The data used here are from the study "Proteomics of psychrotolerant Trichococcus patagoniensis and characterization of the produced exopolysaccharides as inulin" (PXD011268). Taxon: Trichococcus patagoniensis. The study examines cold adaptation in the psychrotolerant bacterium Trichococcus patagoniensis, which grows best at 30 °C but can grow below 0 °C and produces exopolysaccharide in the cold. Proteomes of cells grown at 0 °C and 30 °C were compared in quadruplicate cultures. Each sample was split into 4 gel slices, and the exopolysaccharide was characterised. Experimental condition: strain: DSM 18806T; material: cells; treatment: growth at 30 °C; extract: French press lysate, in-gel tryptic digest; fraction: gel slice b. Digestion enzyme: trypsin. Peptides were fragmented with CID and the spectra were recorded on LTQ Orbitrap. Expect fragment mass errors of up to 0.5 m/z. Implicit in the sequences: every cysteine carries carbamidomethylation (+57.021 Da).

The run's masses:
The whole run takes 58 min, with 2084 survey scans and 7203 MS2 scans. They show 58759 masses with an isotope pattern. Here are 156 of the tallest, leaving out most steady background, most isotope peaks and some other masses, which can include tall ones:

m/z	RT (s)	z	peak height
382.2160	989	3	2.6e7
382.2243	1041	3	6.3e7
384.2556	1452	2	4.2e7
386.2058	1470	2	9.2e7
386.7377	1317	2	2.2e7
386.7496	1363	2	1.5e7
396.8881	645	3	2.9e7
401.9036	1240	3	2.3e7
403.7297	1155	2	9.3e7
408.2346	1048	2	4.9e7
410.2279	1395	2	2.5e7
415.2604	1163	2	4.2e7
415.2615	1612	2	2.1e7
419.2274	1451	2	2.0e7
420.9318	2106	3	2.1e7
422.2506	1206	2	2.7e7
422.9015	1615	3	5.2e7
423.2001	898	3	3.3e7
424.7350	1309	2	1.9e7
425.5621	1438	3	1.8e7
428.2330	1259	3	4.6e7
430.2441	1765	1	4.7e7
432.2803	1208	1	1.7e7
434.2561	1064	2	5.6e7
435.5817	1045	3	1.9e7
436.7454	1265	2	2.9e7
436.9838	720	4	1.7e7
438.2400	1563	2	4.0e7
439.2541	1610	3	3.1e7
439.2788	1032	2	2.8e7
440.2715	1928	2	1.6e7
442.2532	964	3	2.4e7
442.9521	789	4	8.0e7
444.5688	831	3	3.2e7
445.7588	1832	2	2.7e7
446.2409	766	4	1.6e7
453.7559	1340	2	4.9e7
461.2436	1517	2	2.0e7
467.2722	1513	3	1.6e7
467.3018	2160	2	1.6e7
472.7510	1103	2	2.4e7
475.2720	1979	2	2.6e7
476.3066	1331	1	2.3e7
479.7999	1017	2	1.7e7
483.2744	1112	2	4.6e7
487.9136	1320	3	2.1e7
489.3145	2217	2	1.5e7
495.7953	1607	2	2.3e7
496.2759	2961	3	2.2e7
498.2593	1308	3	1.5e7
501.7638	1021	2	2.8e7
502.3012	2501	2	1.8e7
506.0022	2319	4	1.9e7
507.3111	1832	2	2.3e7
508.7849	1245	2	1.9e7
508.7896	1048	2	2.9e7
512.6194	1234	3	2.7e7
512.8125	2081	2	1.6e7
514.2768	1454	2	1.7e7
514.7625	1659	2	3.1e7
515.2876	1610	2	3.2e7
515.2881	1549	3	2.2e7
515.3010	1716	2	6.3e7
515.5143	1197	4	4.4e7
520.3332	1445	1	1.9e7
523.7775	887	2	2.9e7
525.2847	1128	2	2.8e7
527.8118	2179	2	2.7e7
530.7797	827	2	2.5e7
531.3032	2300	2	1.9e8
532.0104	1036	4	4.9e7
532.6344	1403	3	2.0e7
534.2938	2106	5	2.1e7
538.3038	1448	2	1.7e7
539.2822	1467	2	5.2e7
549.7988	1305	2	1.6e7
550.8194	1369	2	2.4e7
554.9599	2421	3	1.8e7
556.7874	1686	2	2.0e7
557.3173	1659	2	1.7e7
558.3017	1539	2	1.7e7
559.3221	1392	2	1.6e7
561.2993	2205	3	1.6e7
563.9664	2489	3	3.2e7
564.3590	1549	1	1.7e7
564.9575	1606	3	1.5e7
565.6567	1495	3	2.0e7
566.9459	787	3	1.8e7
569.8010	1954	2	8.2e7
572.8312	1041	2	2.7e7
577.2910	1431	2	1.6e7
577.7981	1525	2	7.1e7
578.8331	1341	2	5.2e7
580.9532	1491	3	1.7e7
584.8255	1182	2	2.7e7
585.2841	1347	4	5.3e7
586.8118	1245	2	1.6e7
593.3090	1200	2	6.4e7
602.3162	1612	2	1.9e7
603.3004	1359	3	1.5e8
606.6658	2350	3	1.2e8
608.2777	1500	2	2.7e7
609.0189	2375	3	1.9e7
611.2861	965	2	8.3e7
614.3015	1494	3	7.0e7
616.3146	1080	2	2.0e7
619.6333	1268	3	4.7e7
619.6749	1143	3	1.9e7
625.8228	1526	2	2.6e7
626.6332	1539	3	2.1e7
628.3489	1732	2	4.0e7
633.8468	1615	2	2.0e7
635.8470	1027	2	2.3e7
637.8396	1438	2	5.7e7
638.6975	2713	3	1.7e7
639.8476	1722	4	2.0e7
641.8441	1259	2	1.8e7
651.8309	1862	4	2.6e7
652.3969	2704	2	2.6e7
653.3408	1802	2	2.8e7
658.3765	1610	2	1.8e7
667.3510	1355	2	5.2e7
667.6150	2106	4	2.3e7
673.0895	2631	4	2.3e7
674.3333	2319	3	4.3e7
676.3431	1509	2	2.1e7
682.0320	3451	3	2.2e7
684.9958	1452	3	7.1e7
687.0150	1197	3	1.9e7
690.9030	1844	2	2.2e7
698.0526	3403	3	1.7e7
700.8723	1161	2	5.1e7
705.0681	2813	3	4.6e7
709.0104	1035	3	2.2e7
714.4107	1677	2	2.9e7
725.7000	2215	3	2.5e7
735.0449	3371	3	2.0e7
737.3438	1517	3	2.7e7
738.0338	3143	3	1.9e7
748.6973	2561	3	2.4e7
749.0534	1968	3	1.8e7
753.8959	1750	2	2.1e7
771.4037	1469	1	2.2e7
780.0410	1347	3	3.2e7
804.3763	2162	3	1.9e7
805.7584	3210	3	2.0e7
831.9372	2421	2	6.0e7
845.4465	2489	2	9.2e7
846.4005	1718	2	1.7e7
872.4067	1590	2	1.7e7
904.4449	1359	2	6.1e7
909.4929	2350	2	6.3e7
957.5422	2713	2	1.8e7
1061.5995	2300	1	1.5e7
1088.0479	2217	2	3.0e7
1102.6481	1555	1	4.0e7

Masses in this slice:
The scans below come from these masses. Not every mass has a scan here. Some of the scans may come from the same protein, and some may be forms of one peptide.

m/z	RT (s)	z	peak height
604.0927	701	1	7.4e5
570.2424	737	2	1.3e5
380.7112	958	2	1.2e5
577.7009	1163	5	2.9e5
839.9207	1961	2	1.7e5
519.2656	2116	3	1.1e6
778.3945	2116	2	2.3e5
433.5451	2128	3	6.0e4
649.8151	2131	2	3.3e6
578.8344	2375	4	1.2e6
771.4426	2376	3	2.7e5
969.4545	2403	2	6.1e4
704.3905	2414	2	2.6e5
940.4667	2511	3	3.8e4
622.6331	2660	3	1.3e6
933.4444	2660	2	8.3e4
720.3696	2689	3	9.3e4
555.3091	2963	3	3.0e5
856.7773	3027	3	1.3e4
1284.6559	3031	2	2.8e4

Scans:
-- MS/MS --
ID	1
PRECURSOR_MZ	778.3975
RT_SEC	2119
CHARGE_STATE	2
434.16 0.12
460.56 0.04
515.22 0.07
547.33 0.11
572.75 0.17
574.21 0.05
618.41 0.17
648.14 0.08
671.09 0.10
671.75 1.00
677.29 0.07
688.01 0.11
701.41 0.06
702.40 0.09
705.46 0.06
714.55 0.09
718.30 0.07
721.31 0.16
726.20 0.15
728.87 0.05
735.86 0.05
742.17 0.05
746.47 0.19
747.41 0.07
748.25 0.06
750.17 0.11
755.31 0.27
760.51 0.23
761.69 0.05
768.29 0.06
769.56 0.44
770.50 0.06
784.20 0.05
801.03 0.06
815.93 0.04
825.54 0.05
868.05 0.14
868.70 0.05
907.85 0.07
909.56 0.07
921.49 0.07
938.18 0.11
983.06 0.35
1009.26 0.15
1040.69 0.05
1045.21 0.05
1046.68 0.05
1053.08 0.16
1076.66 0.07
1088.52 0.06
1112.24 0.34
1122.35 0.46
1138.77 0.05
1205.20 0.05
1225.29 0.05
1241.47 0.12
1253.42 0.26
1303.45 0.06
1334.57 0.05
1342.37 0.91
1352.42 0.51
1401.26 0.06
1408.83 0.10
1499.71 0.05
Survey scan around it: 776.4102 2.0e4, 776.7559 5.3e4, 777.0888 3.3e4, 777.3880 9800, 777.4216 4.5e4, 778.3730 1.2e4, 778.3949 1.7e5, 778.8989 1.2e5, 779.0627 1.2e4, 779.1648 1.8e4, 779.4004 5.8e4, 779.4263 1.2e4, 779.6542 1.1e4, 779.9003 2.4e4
First choice: NVTEEDIHALMVGK (confident, 99%)
From: 2-isopropylmalate synthase (leuA, A0A2T5IAV5)
What each peak is:
y12^2+: 671.75
y12: 1342.37
b12: 1352.42
b10: 1122.35
parent-H2O^2+: 769.56
y9: 983.06
y10: 1112.24
y7: 755.31
b11: 1253.42
y6 or b11-H2O^2+: 618.41
y13^2+: 721.31
b9: 1009.26
y8: 868.05
y4: 434.16
y11: 1241.47
b8: 938.18
y5: 547.33
b6: 688.01
b6-NH3: 671.09
b7: 801.03
b12-H2O: 1334.57
b7-NH3: 784.20

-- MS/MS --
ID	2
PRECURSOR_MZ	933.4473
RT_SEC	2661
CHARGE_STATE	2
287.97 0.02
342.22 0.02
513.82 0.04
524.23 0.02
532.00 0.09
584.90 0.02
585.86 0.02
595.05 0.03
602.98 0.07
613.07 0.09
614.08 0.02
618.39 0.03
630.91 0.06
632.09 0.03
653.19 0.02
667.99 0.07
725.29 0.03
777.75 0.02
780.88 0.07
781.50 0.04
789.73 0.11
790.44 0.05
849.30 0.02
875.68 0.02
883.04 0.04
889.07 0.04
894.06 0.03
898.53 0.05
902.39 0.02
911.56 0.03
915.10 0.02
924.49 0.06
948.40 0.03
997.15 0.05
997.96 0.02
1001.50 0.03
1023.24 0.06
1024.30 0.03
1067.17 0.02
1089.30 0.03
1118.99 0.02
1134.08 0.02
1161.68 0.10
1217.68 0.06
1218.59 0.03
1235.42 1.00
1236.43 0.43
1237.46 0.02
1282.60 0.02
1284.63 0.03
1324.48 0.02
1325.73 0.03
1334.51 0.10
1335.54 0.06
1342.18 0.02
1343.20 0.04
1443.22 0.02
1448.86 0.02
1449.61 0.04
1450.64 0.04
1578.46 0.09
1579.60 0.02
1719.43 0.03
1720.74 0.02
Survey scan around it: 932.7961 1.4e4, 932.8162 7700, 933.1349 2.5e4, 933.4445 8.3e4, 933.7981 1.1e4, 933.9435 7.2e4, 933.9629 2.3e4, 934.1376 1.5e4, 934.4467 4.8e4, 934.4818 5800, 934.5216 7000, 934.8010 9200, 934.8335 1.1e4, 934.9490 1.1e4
First choice: TWEDVPDEIKETFEK (confident, 99%)
From: Iron-regulated ABC transporter membrane component SufB (C8U37_11210, A0A2T5IIW4)
What each peak is:
y10: 1235.42
y10 isotope: 1236.43
y13^2+: 789.73
y11: 1334.51
b4: 532.00
b5-H2O: 613.07
y13: 1578.46
a5: 602.98
b5: 630.91
y8: 1023.24
y11 isotope: 1335.54
y12: 1449.61
y12 isotope: 1450.64
y12^2+: 725.29
b14: 1719.43
y8 isotope: 1024.30
y13 isotope: 1579.60
b5-H2O isotope: 614.08
b2: 287.97
y5: 653.19
y4: 524.23
b9-H2O: 1067.17
b11-H2O: 1324.48

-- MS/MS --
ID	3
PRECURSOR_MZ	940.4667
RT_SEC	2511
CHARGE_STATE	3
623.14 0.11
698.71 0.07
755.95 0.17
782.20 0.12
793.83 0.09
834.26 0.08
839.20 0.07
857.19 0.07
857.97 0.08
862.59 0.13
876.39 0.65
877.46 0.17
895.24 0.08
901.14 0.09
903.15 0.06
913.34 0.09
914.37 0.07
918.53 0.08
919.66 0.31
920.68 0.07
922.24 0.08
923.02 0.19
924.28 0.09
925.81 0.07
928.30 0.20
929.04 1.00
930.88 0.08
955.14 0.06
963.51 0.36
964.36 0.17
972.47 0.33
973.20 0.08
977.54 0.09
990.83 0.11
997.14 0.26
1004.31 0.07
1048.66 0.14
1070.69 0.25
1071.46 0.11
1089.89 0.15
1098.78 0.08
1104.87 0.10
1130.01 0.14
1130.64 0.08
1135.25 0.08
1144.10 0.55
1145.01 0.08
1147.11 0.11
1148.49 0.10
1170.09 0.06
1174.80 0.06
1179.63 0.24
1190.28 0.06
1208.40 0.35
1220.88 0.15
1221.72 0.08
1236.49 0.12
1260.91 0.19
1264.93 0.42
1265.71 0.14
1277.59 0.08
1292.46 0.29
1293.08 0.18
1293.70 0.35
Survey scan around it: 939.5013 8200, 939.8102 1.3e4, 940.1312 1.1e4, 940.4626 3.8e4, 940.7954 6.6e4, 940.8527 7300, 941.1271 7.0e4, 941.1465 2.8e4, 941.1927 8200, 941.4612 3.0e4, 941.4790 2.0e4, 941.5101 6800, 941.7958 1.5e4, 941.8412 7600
First choice: QYIQFFDTTLRDGEQTPGVNFNTK (fairly confident, 90%)
From: 2-isopropylmalate synthase (leuA, A0A2T5IAV5)
What each peak is:
y8: 876.39
y20^2+: 1144.10
y22^2+: 1264.93
b16-H2O^2+: 963.51
y21^2+: 1208.40
b16^2+: 972.47
y18^2+: 997.14
y19^2+: 1070.69
y8 isotope: 877.46
y14^2+: 782.20
y5: 623.14
y9: 977.54
b15^2+: 922.24
b14^2+: 857.97

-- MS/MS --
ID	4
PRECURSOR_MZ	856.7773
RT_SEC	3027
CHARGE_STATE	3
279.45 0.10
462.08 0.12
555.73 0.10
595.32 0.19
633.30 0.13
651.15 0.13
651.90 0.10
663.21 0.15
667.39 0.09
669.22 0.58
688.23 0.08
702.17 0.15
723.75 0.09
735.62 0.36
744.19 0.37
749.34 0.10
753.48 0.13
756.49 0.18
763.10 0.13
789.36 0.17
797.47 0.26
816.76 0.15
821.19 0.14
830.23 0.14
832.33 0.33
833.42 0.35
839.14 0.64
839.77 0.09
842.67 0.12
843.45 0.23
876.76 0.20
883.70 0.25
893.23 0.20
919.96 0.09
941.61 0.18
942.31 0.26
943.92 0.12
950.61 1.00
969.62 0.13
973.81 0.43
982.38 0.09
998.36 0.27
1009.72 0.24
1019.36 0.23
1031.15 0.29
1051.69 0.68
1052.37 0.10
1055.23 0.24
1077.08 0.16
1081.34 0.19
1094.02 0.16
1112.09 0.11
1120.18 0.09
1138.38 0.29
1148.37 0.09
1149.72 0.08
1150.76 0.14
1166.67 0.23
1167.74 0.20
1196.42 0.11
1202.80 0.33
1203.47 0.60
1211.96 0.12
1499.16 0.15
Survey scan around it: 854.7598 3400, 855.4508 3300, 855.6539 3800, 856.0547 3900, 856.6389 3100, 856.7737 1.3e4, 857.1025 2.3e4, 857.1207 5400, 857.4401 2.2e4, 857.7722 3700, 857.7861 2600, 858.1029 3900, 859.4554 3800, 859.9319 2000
First choice: GATVINIPDTVGYTNPTEFGNLFK (fairly confident, 90%)
From: 2-isopropylmalate synthase (leuA, A0A2T5IAV5)
What each peak is:
y17^2+: 950.61
b7: 669.22
y13^2+: 744.19
b23-H2O^2+: 1202.80
b12 or b22^2+: 1138.38
y10: 1166.67
y10 isotope: 1167.74
b11 or b21^2+: 1081.34
b14^2+: 702.17
b13^2+ or b7-H2O: 651.15
b8-NH3: 749.34
y9: 1052.37
y10-H2O: 1148.37
b10: 982.38

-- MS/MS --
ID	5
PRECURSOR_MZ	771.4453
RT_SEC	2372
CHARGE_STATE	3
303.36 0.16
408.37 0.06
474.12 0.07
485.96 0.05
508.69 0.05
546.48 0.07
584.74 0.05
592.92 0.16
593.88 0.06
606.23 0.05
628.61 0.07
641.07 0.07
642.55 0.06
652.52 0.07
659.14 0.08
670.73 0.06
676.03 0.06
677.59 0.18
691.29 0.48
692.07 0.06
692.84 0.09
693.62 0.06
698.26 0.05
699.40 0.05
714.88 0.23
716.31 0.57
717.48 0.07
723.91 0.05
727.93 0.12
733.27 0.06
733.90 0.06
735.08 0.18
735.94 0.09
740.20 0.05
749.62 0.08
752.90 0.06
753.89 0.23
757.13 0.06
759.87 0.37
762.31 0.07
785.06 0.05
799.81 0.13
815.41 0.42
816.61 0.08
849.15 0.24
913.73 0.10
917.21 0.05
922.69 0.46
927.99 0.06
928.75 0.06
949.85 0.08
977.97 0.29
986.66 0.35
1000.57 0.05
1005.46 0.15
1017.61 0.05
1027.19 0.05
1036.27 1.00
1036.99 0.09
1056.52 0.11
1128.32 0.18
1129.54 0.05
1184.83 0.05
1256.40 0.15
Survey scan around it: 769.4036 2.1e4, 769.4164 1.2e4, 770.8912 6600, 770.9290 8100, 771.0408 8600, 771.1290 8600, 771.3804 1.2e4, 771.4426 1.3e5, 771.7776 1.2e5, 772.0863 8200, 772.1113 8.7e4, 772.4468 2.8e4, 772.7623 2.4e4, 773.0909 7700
First choice: LQVQFVKDGIQGAIVGIQDKR (confident, 99%)
From: 2-isopropylmalate synthase (leuA, A0A2T5IAV5)
What each peak is:
y19^2+: 1036.27
y6: 716.31
y19^3+: 691.29
y17^2+: 922.69
y7: 815.41
y18^2+: 986.66
y18-NH3^2+ or y18-H2O^2+: 977.97
y16^2+: 849.15
b10: 1128.32
y14^2+: 735.08
y13^2+: 677.59
y2: 303.36
y11^2+: 592.92
b11: 1256.40
b19^2+: 1005.46
y15^2+: 799.81
y10: 1056.52
y17-H2O^2+: 913.73
b13^2+: 692.84
b14^2+: 749.62
y5: 659.14
y7 isotope: 816.61
y6 isotope: 717.48

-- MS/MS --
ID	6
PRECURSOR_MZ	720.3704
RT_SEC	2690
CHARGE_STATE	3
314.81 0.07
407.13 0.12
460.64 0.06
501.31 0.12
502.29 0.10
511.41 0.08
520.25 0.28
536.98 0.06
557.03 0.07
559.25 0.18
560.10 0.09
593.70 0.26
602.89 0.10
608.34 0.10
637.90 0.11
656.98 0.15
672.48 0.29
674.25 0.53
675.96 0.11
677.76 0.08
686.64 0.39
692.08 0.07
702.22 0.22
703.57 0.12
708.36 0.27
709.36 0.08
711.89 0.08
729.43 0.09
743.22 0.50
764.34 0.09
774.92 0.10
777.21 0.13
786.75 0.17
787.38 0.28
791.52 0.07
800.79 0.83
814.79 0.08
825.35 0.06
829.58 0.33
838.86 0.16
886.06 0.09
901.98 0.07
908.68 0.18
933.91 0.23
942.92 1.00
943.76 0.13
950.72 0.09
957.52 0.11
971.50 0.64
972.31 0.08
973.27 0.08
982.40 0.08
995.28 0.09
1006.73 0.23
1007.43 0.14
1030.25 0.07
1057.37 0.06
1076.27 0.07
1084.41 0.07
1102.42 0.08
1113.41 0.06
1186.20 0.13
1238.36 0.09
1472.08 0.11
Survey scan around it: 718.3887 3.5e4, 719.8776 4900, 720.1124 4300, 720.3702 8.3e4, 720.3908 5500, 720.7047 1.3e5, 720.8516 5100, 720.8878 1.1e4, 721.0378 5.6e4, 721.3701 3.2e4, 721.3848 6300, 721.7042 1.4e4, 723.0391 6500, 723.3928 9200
First choice: RAVALENATMEWIDGNLGAK (confident, 99%)
From: Iron-regulated ABC transporter membrane component SufB (C8U37_11210, A0A2T5IIW4)
What each peak is:
b17^2+: 942.92
b14^2+: 800.79
b18^2+: 971.50
y7: 674.25
b13^2+: 743.22
b12^2+: 686.64
b15^2+: 829.58
y8: 787.38
b10-H2O^2+: 520.25
b11^2+: 593.70
b17-H2O^2+: 933.91
b19^2+: 1006.73
y6: 559.25
y13^2+: 703.57
y18-H2O^2+: 957.52
y11-H2O^2+: 608.34
y10: 1102.42
b5: 511.41
b12-H2O^2+: 677.76
y10-H2O: 1084.41
b8: 825.35
b10: 1057.37

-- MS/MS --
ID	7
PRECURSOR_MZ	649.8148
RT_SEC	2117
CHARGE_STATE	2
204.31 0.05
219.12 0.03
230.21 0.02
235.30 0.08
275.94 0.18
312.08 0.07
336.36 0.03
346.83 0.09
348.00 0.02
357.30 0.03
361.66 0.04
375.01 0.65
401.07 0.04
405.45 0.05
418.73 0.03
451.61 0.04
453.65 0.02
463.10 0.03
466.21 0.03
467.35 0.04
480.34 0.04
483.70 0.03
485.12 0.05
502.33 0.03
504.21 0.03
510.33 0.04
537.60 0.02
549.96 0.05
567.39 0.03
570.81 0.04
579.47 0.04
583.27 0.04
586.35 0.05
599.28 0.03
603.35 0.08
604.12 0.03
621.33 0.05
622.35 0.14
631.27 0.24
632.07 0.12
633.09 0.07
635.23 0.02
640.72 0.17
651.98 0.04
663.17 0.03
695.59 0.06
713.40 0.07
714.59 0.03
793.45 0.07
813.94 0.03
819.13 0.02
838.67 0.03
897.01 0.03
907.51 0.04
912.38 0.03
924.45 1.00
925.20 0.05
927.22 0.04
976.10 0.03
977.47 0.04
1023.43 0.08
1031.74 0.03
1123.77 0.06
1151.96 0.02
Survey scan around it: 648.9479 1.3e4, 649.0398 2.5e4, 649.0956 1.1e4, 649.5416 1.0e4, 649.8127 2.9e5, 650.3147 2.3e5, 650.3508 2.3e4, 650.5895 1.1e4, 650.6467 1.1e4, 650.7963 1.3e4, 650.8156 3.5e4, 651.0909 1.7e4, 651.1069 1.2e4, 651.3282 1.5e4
First choice: CDVPLQTYFR (confident, 99%)
From: Iron-regulated ABC transporter membrane component SufB (C8U37_11210, A0A2T5IIW4)
What each peak is:
y7: 924.45
b3: 375.01
b2: 275.94
parent-H2O^2+: 640.72
y8: 1023.43
y3: 485.12
b8: 977.47

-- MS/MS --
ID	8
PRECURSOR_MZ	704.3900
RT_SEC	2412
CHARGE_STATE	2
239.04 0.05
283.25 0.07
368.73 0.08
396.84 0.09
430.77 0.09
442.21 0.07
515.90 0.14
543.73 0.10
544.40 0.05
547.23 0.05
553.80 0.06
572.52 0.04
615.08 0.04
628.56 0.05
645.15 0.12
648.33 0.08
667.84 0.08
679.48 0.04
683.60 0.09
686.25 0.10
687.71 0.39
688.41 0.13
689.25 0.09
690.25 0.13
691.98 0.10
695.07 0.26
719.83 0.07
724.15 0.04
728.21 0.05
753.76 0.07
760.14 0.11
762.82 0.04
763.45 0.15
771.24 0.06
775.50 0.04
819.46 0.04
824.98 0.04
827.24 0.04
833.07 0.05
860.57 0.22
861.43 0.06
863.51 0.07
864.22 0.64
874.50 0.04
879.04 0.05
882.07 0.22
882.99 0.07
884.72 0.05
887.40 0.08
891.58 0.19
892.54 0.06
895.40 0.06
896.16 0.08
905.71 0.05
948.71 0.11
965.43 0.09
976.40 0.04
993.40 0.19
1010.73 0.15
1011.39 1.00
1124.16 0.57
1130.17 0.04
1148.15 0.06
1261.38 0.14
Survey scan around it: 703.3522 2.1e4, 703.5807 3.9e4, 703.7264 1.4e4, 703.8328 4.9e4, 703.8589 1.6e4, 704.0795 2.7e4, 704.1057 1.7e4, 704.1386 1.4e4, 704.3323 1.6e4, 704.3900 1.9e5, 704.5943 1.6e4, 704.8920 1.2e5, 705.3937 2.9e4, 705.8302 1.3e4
First choice: LGIIFTDTDTALK (confident, 99%)
From: Iron-regulated ABC transporter membrane component SufB (C8U37_11210, A0A2T5IIW4)
What each peak is:
y9: 1011.39
y8: 864.22
y10: 1124.16
parent-H2O^2+: 695.07
b12: 1261.38
b6: 645.15
b7: 760.14
b4: 396.84
y6 or y12^2+: 648.33
y5: 547.23
b9: 976.40

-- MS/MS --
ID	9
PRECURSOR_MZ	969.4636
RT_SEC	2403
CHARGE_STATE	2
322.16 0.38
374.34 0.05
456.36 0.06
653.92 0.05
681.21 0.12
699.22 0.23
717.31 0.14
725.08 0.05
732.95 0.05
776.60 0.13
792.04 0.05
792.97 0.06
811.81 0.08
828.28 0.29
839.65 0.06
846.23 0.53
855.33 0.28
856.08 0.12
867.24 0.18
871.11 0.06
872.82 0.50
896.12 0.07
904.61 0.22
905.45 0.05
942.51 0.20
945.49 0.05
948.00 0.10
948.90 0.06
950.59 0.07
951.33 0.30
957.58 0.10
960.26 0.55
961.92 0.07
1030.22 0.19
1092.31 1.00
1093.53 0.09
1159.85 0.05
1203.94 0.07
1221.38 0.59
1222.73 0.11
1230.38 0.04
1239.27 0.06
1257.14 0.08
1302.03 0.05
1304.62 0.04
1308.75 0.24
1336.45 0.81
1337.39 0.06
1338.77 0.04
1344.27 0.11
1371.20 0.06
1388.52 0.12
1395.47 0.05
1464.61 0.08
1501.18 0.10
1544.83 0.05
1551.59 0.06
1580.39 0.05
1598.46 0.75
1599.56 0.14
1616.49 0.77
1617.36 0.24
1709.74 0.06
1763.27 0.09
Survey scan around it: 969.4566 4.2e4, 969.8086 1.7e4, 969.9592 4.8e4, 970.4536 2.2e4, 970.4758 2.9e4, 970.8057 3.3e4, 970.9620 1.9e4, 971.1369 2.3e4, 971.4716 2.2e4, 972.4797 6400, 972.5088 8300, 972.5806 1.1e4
First choice: EVSASKDEPQWMLDFR (confident, 99%)
From: Iron-regulated ABC transporter membrane component SufB (C8U37_11210, A0A2T5IIW4)
What each peak is:
y8: 1092.31
y10: 1336.45
b14: 1616.49
b14-H2O: 1598.46
y9: 1221.38
parent-H2O^2+: 960.26
b8: 846.23
y2: 322.16
b8-H2O: 828.28
y14^2+: 855.33
b14 isotope: 1617.36
b7-H2O: 699.22
y15^2+: 904.61
y6: 867.24
b7: 717.31
y12^2+: 776.60
y5: 681.21
b12: 1388.52
y13^2+: 811.81
y11: 1464.61
y14: 1709.74
y12: 1551.59
b11-H2O: 1239.27
y10 isotope: 1337.39
y11^2+: 732.95

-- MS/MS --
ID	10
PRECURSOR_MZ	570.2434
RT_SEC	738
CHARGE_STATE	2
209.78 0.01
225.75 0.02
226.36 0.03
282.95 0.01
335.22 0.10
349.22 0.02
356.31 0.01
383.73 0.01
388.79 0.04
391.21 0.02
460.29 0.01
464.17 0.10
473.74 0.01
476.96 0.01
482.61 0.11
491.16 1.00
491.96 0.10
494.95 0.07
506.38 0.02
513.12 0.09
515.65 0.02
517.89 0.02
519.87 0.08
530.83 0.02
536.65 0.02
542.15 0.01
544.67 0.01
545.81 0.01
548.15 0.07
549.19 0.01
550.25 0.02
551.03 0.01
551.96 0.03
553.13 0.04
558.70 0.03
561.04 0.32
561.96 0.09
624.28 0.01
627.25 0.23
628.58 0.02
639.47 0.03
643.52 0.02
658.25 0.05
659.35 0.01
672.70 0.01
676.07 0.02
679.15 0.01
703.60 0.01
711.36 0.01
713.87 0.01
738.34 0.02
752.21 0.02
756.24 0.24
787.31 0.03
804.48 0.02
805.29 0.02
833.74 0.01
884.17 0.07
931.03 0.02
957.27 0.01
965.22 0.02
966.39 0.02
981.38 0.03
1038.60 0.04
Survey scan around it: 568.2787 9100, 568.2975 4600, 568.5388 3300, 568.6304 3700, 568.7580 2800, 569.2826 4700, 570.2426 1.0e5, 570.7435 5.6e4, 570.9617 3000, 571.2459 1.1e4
First choice: TGPQEYECR (confident, 99%)
From: Putative oxidoreductase (C8U37_105106, A0A2T5IN10)
What each peak is:
y7^2+: 491.16
parent-H2O^2+: 561.04
y5: 756.24
y4: 627.25
y3: 464.17
y2: 335.22
b5: 513.12
y8^2+: 519.87
b6-H2O: 658.25
y7: 981.38
b7-H2O: 787.31
b7: 805.29
b8: 965.22
y5-H2O: 738.34
b6-H2O isotope: 659.35

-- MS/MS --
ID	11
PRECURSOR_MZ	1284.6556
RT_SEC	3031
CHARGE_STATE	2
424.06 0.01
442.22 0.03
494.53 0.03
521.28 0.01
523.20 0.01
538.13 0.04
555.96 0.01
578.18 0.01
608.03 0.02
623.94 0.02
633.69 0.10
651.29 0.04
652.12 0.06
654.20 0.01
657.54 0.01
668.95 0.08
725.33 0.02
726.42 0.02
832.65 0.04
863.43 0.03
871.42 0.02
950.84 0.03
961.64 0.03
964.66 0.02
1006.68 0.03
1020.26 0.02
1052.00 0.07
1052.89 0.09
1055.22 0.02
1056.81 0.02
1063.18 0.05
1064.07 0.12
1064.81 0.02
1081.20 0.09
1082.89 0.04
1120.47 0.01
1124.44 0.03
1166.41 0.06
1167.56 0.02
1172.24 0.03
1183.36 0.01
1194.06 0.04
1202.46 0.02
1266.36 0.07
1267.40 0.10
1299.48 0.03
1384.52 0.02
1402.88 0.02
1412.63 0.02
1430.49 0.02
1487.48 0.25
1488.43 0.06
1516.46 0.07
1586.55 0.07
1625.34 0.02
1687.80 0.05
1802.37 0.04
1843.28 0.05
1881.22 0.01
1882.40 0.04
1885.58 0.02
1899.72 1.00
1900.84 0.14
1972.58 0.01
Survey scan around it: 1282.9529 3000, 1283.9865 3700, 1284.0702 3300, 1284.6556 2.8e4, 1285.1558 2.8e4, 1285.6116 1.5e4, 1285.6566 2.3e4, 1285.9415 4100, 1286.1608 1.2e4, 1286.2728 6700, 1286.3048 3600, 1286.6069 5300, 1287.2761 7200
First choice: GATVINIPDTVGYTNPTEFGNLFK (confident, 99%)
From: 2-isopropylmalate synthase (leuA, A0A2T5IAV5)
What each peak is:
y17: 1899.72
y13: 1487.48
y17 isotope: 1900.84
y19^2+: 1064.07
y11: 1267.40
b11: 1081.20
b15: 1516.46
y14: 1586.55
y13 isotope: 1488.43
b7-NH3: 652.12
y10: 1166.41
b11-H2O: 1063.18
y15: 1687.80
b7-H2O: 651.29
b6-H2O: 538.13
b9-H2O: 863.43
b5: 442.22
y6: 725.33
b14-H2O: 1384.52
y12: 1430.49
y12-H2O: 1412.63
y10 isotope: 1167.56
y5: 578.18
b5-H2O: 424.06

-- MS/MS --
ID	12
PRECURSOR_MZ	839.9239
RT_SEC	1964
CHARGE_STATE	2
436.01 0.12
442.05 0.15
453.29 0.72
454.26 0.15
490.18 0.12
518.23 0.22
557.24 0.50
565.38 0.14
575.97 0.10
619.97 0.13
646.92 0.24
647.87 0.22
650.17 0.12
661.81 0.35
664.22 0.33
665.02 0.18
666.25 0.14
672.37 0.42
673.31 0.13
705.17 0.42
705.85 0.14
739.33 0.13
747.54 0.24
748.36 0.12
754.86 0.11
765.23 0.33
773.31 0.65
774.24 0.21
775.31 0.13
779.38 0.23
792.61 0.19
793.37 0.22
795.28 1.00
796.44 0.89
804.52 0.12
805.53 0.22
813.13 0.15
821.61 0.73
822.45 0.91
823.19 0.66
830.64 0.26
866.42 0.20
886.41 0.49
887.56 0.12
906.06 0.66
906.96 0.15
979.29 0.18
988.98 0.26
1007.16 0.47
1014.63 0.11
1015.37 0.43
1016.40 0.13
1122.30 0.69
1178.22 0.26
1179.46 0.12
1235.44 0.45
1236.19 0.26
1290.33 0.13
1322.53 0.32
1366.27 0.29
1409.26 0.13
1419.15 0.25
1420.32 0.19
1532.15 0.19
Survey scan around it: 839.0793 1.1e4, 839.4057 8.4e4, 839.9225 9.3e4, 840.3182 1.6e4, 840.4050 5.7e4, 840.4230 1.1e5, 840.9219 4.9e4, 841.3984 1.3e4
First choice: IAQMGYEITDPAEIK (confident, 99%)
From: 2-isopropylmalate synthase (leuA, A0A2T5IAV5)
What each peak is:
b10: 1122.30
b8: 906.06
y7: 773.31
y5: 557.24
y8: 886.41
b9: 1007.16
y11: 1235.44
y9: 1015.37
y6: 672.37
b6: 664.22
y12: 1366.27
y10: 1178.22
parent-H2O^2+: 830.64
b7: 793.37
y7 isotope: 774.24
y4-H2O: 442.05
b8 isotope: 906.96
b12: 1290.33
y6 isotope: 673.31
y9 isotope: 1016.40
y8 isotope: 887.56

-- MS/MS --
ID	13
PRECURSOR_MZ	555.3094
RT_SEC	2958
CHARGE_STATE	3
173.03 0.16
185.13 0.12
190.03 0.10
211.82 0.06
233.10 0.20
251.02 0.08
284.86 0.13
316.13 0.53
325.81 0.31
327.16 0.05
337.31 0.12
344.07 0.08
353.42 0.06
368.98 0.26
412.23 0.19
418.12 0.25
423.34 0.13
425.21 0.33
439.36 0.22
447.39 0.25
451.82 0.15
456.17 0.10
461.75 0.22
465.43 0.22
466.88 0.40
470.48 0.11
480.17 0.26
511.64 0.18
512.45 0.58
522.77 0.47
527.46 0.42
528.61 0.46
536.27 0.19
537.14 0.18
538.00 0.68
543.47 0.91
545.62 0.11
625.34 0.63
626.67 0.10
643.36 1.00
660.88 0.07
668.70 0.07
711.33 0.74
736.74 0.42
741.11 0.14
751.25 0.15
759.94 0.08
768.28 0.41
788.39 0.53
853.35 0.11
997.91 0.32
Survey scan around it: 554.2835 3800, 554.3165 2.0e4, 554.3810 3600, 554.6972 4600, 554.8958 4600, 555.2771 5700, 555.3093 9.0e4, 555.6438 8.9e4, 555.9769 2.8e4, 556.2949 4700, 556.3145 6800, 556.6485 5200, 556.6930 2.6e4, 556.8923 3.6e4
First choice: AGNTALEEVAVALHIR (confident, 99%)
From: 2-isopropylmalate synthase (leuA, A0A2T5IAV5)
What each peak is:
y13^2+: 711.33
y11^2+: 625.34
b11^2+: 528.61
y14^2+: 768.28
y3: 425.21
b4: 344.07
y12^2+: 660.88
b4-NH3: 327.16

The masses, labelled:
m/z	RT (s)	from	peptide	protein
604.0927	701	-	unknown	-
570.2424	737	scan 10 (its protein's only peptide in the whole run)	TGPQEYECR	Putative oxidoreductase (A0A2T5IN10) (rests on one peptide)
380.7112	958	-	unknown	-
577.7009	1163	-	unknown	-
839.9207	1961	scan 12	IAQMGYEITDPAEIK	leuA
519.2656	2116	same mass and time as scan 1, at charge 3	NVTEEDIHALMVGK	leuA
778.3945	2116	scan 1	NVTEEDIHALMVGK	leuA
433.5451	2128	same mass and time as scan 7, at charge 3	CDVPLQTYFR	Iron-regulated ABC transporter membrane component SufB (A0A2T5IIW4)
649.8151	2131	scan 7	CDVPLQTYFR	Iron-regulated ABC transporter membrane component SufB (A0A2T5IIW4)
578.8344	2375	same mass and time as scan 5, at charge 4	LQVQFVKDGIQGAIVGIQDKR	leuA
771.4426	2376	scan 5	LQVQFVKDGIQGAIVGIQDKR	leuA
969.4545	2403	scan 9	EVSASKDEPQWMLDFR	Iron-regulated ABC transporter membrane component SufB (A0A2T5IIW4)
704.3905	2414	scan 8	LGIIFTDTDTALK	Iron-regulated ABC transporter membrane component SufB (A0A2T5IIW4)
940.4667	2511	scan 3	QYIQFFDTTLRDGEQTPGVNFNTK	leuA
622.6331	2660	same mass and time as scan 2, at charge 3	TWEDVPDEIKETFEK	Iron-regulated ABC transporter membrane component SufB (A0A2T5IIW4)
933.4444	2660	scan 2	TWEDVPDEIKETFEK	Iron-regulated ABC transporter membrane component SufB (A0A2T5IIW4)
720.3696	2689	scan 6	RAVALENATMEWIDGNLGAK	Iron-regulated ABC transporter membrane component SufB (A0A2T5IIW4)
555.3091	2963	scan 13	AGNTALEEVAVALHIR	leuA
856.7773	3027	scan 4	GATVINIPDTVGYTNPTEFGNLFK	leuA
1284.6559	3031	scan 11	GATVINIPDTVGYTNPTEFGNLFK	leuA

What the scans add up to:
- Scans 1, 3, 4, 5, 11, 12 and 13: 6 peptides of 2-isopropylmalate synthase (leuA, A0A2T5IAV5). These scans cover residues 5-28, 164-187, 238-253, 343-357, 372-385 and 398-418 of its 518 residues.
- Scans 2, 6, 7, 8 and 9: 5 peptides of Iron-regulated ABC transporter membrane component SufB (C8U37_11210, A0A2T5IIW4). These scans cover residues 35-50, 90-104, 138-150, 193-202 and 274-293 of its 464 residues.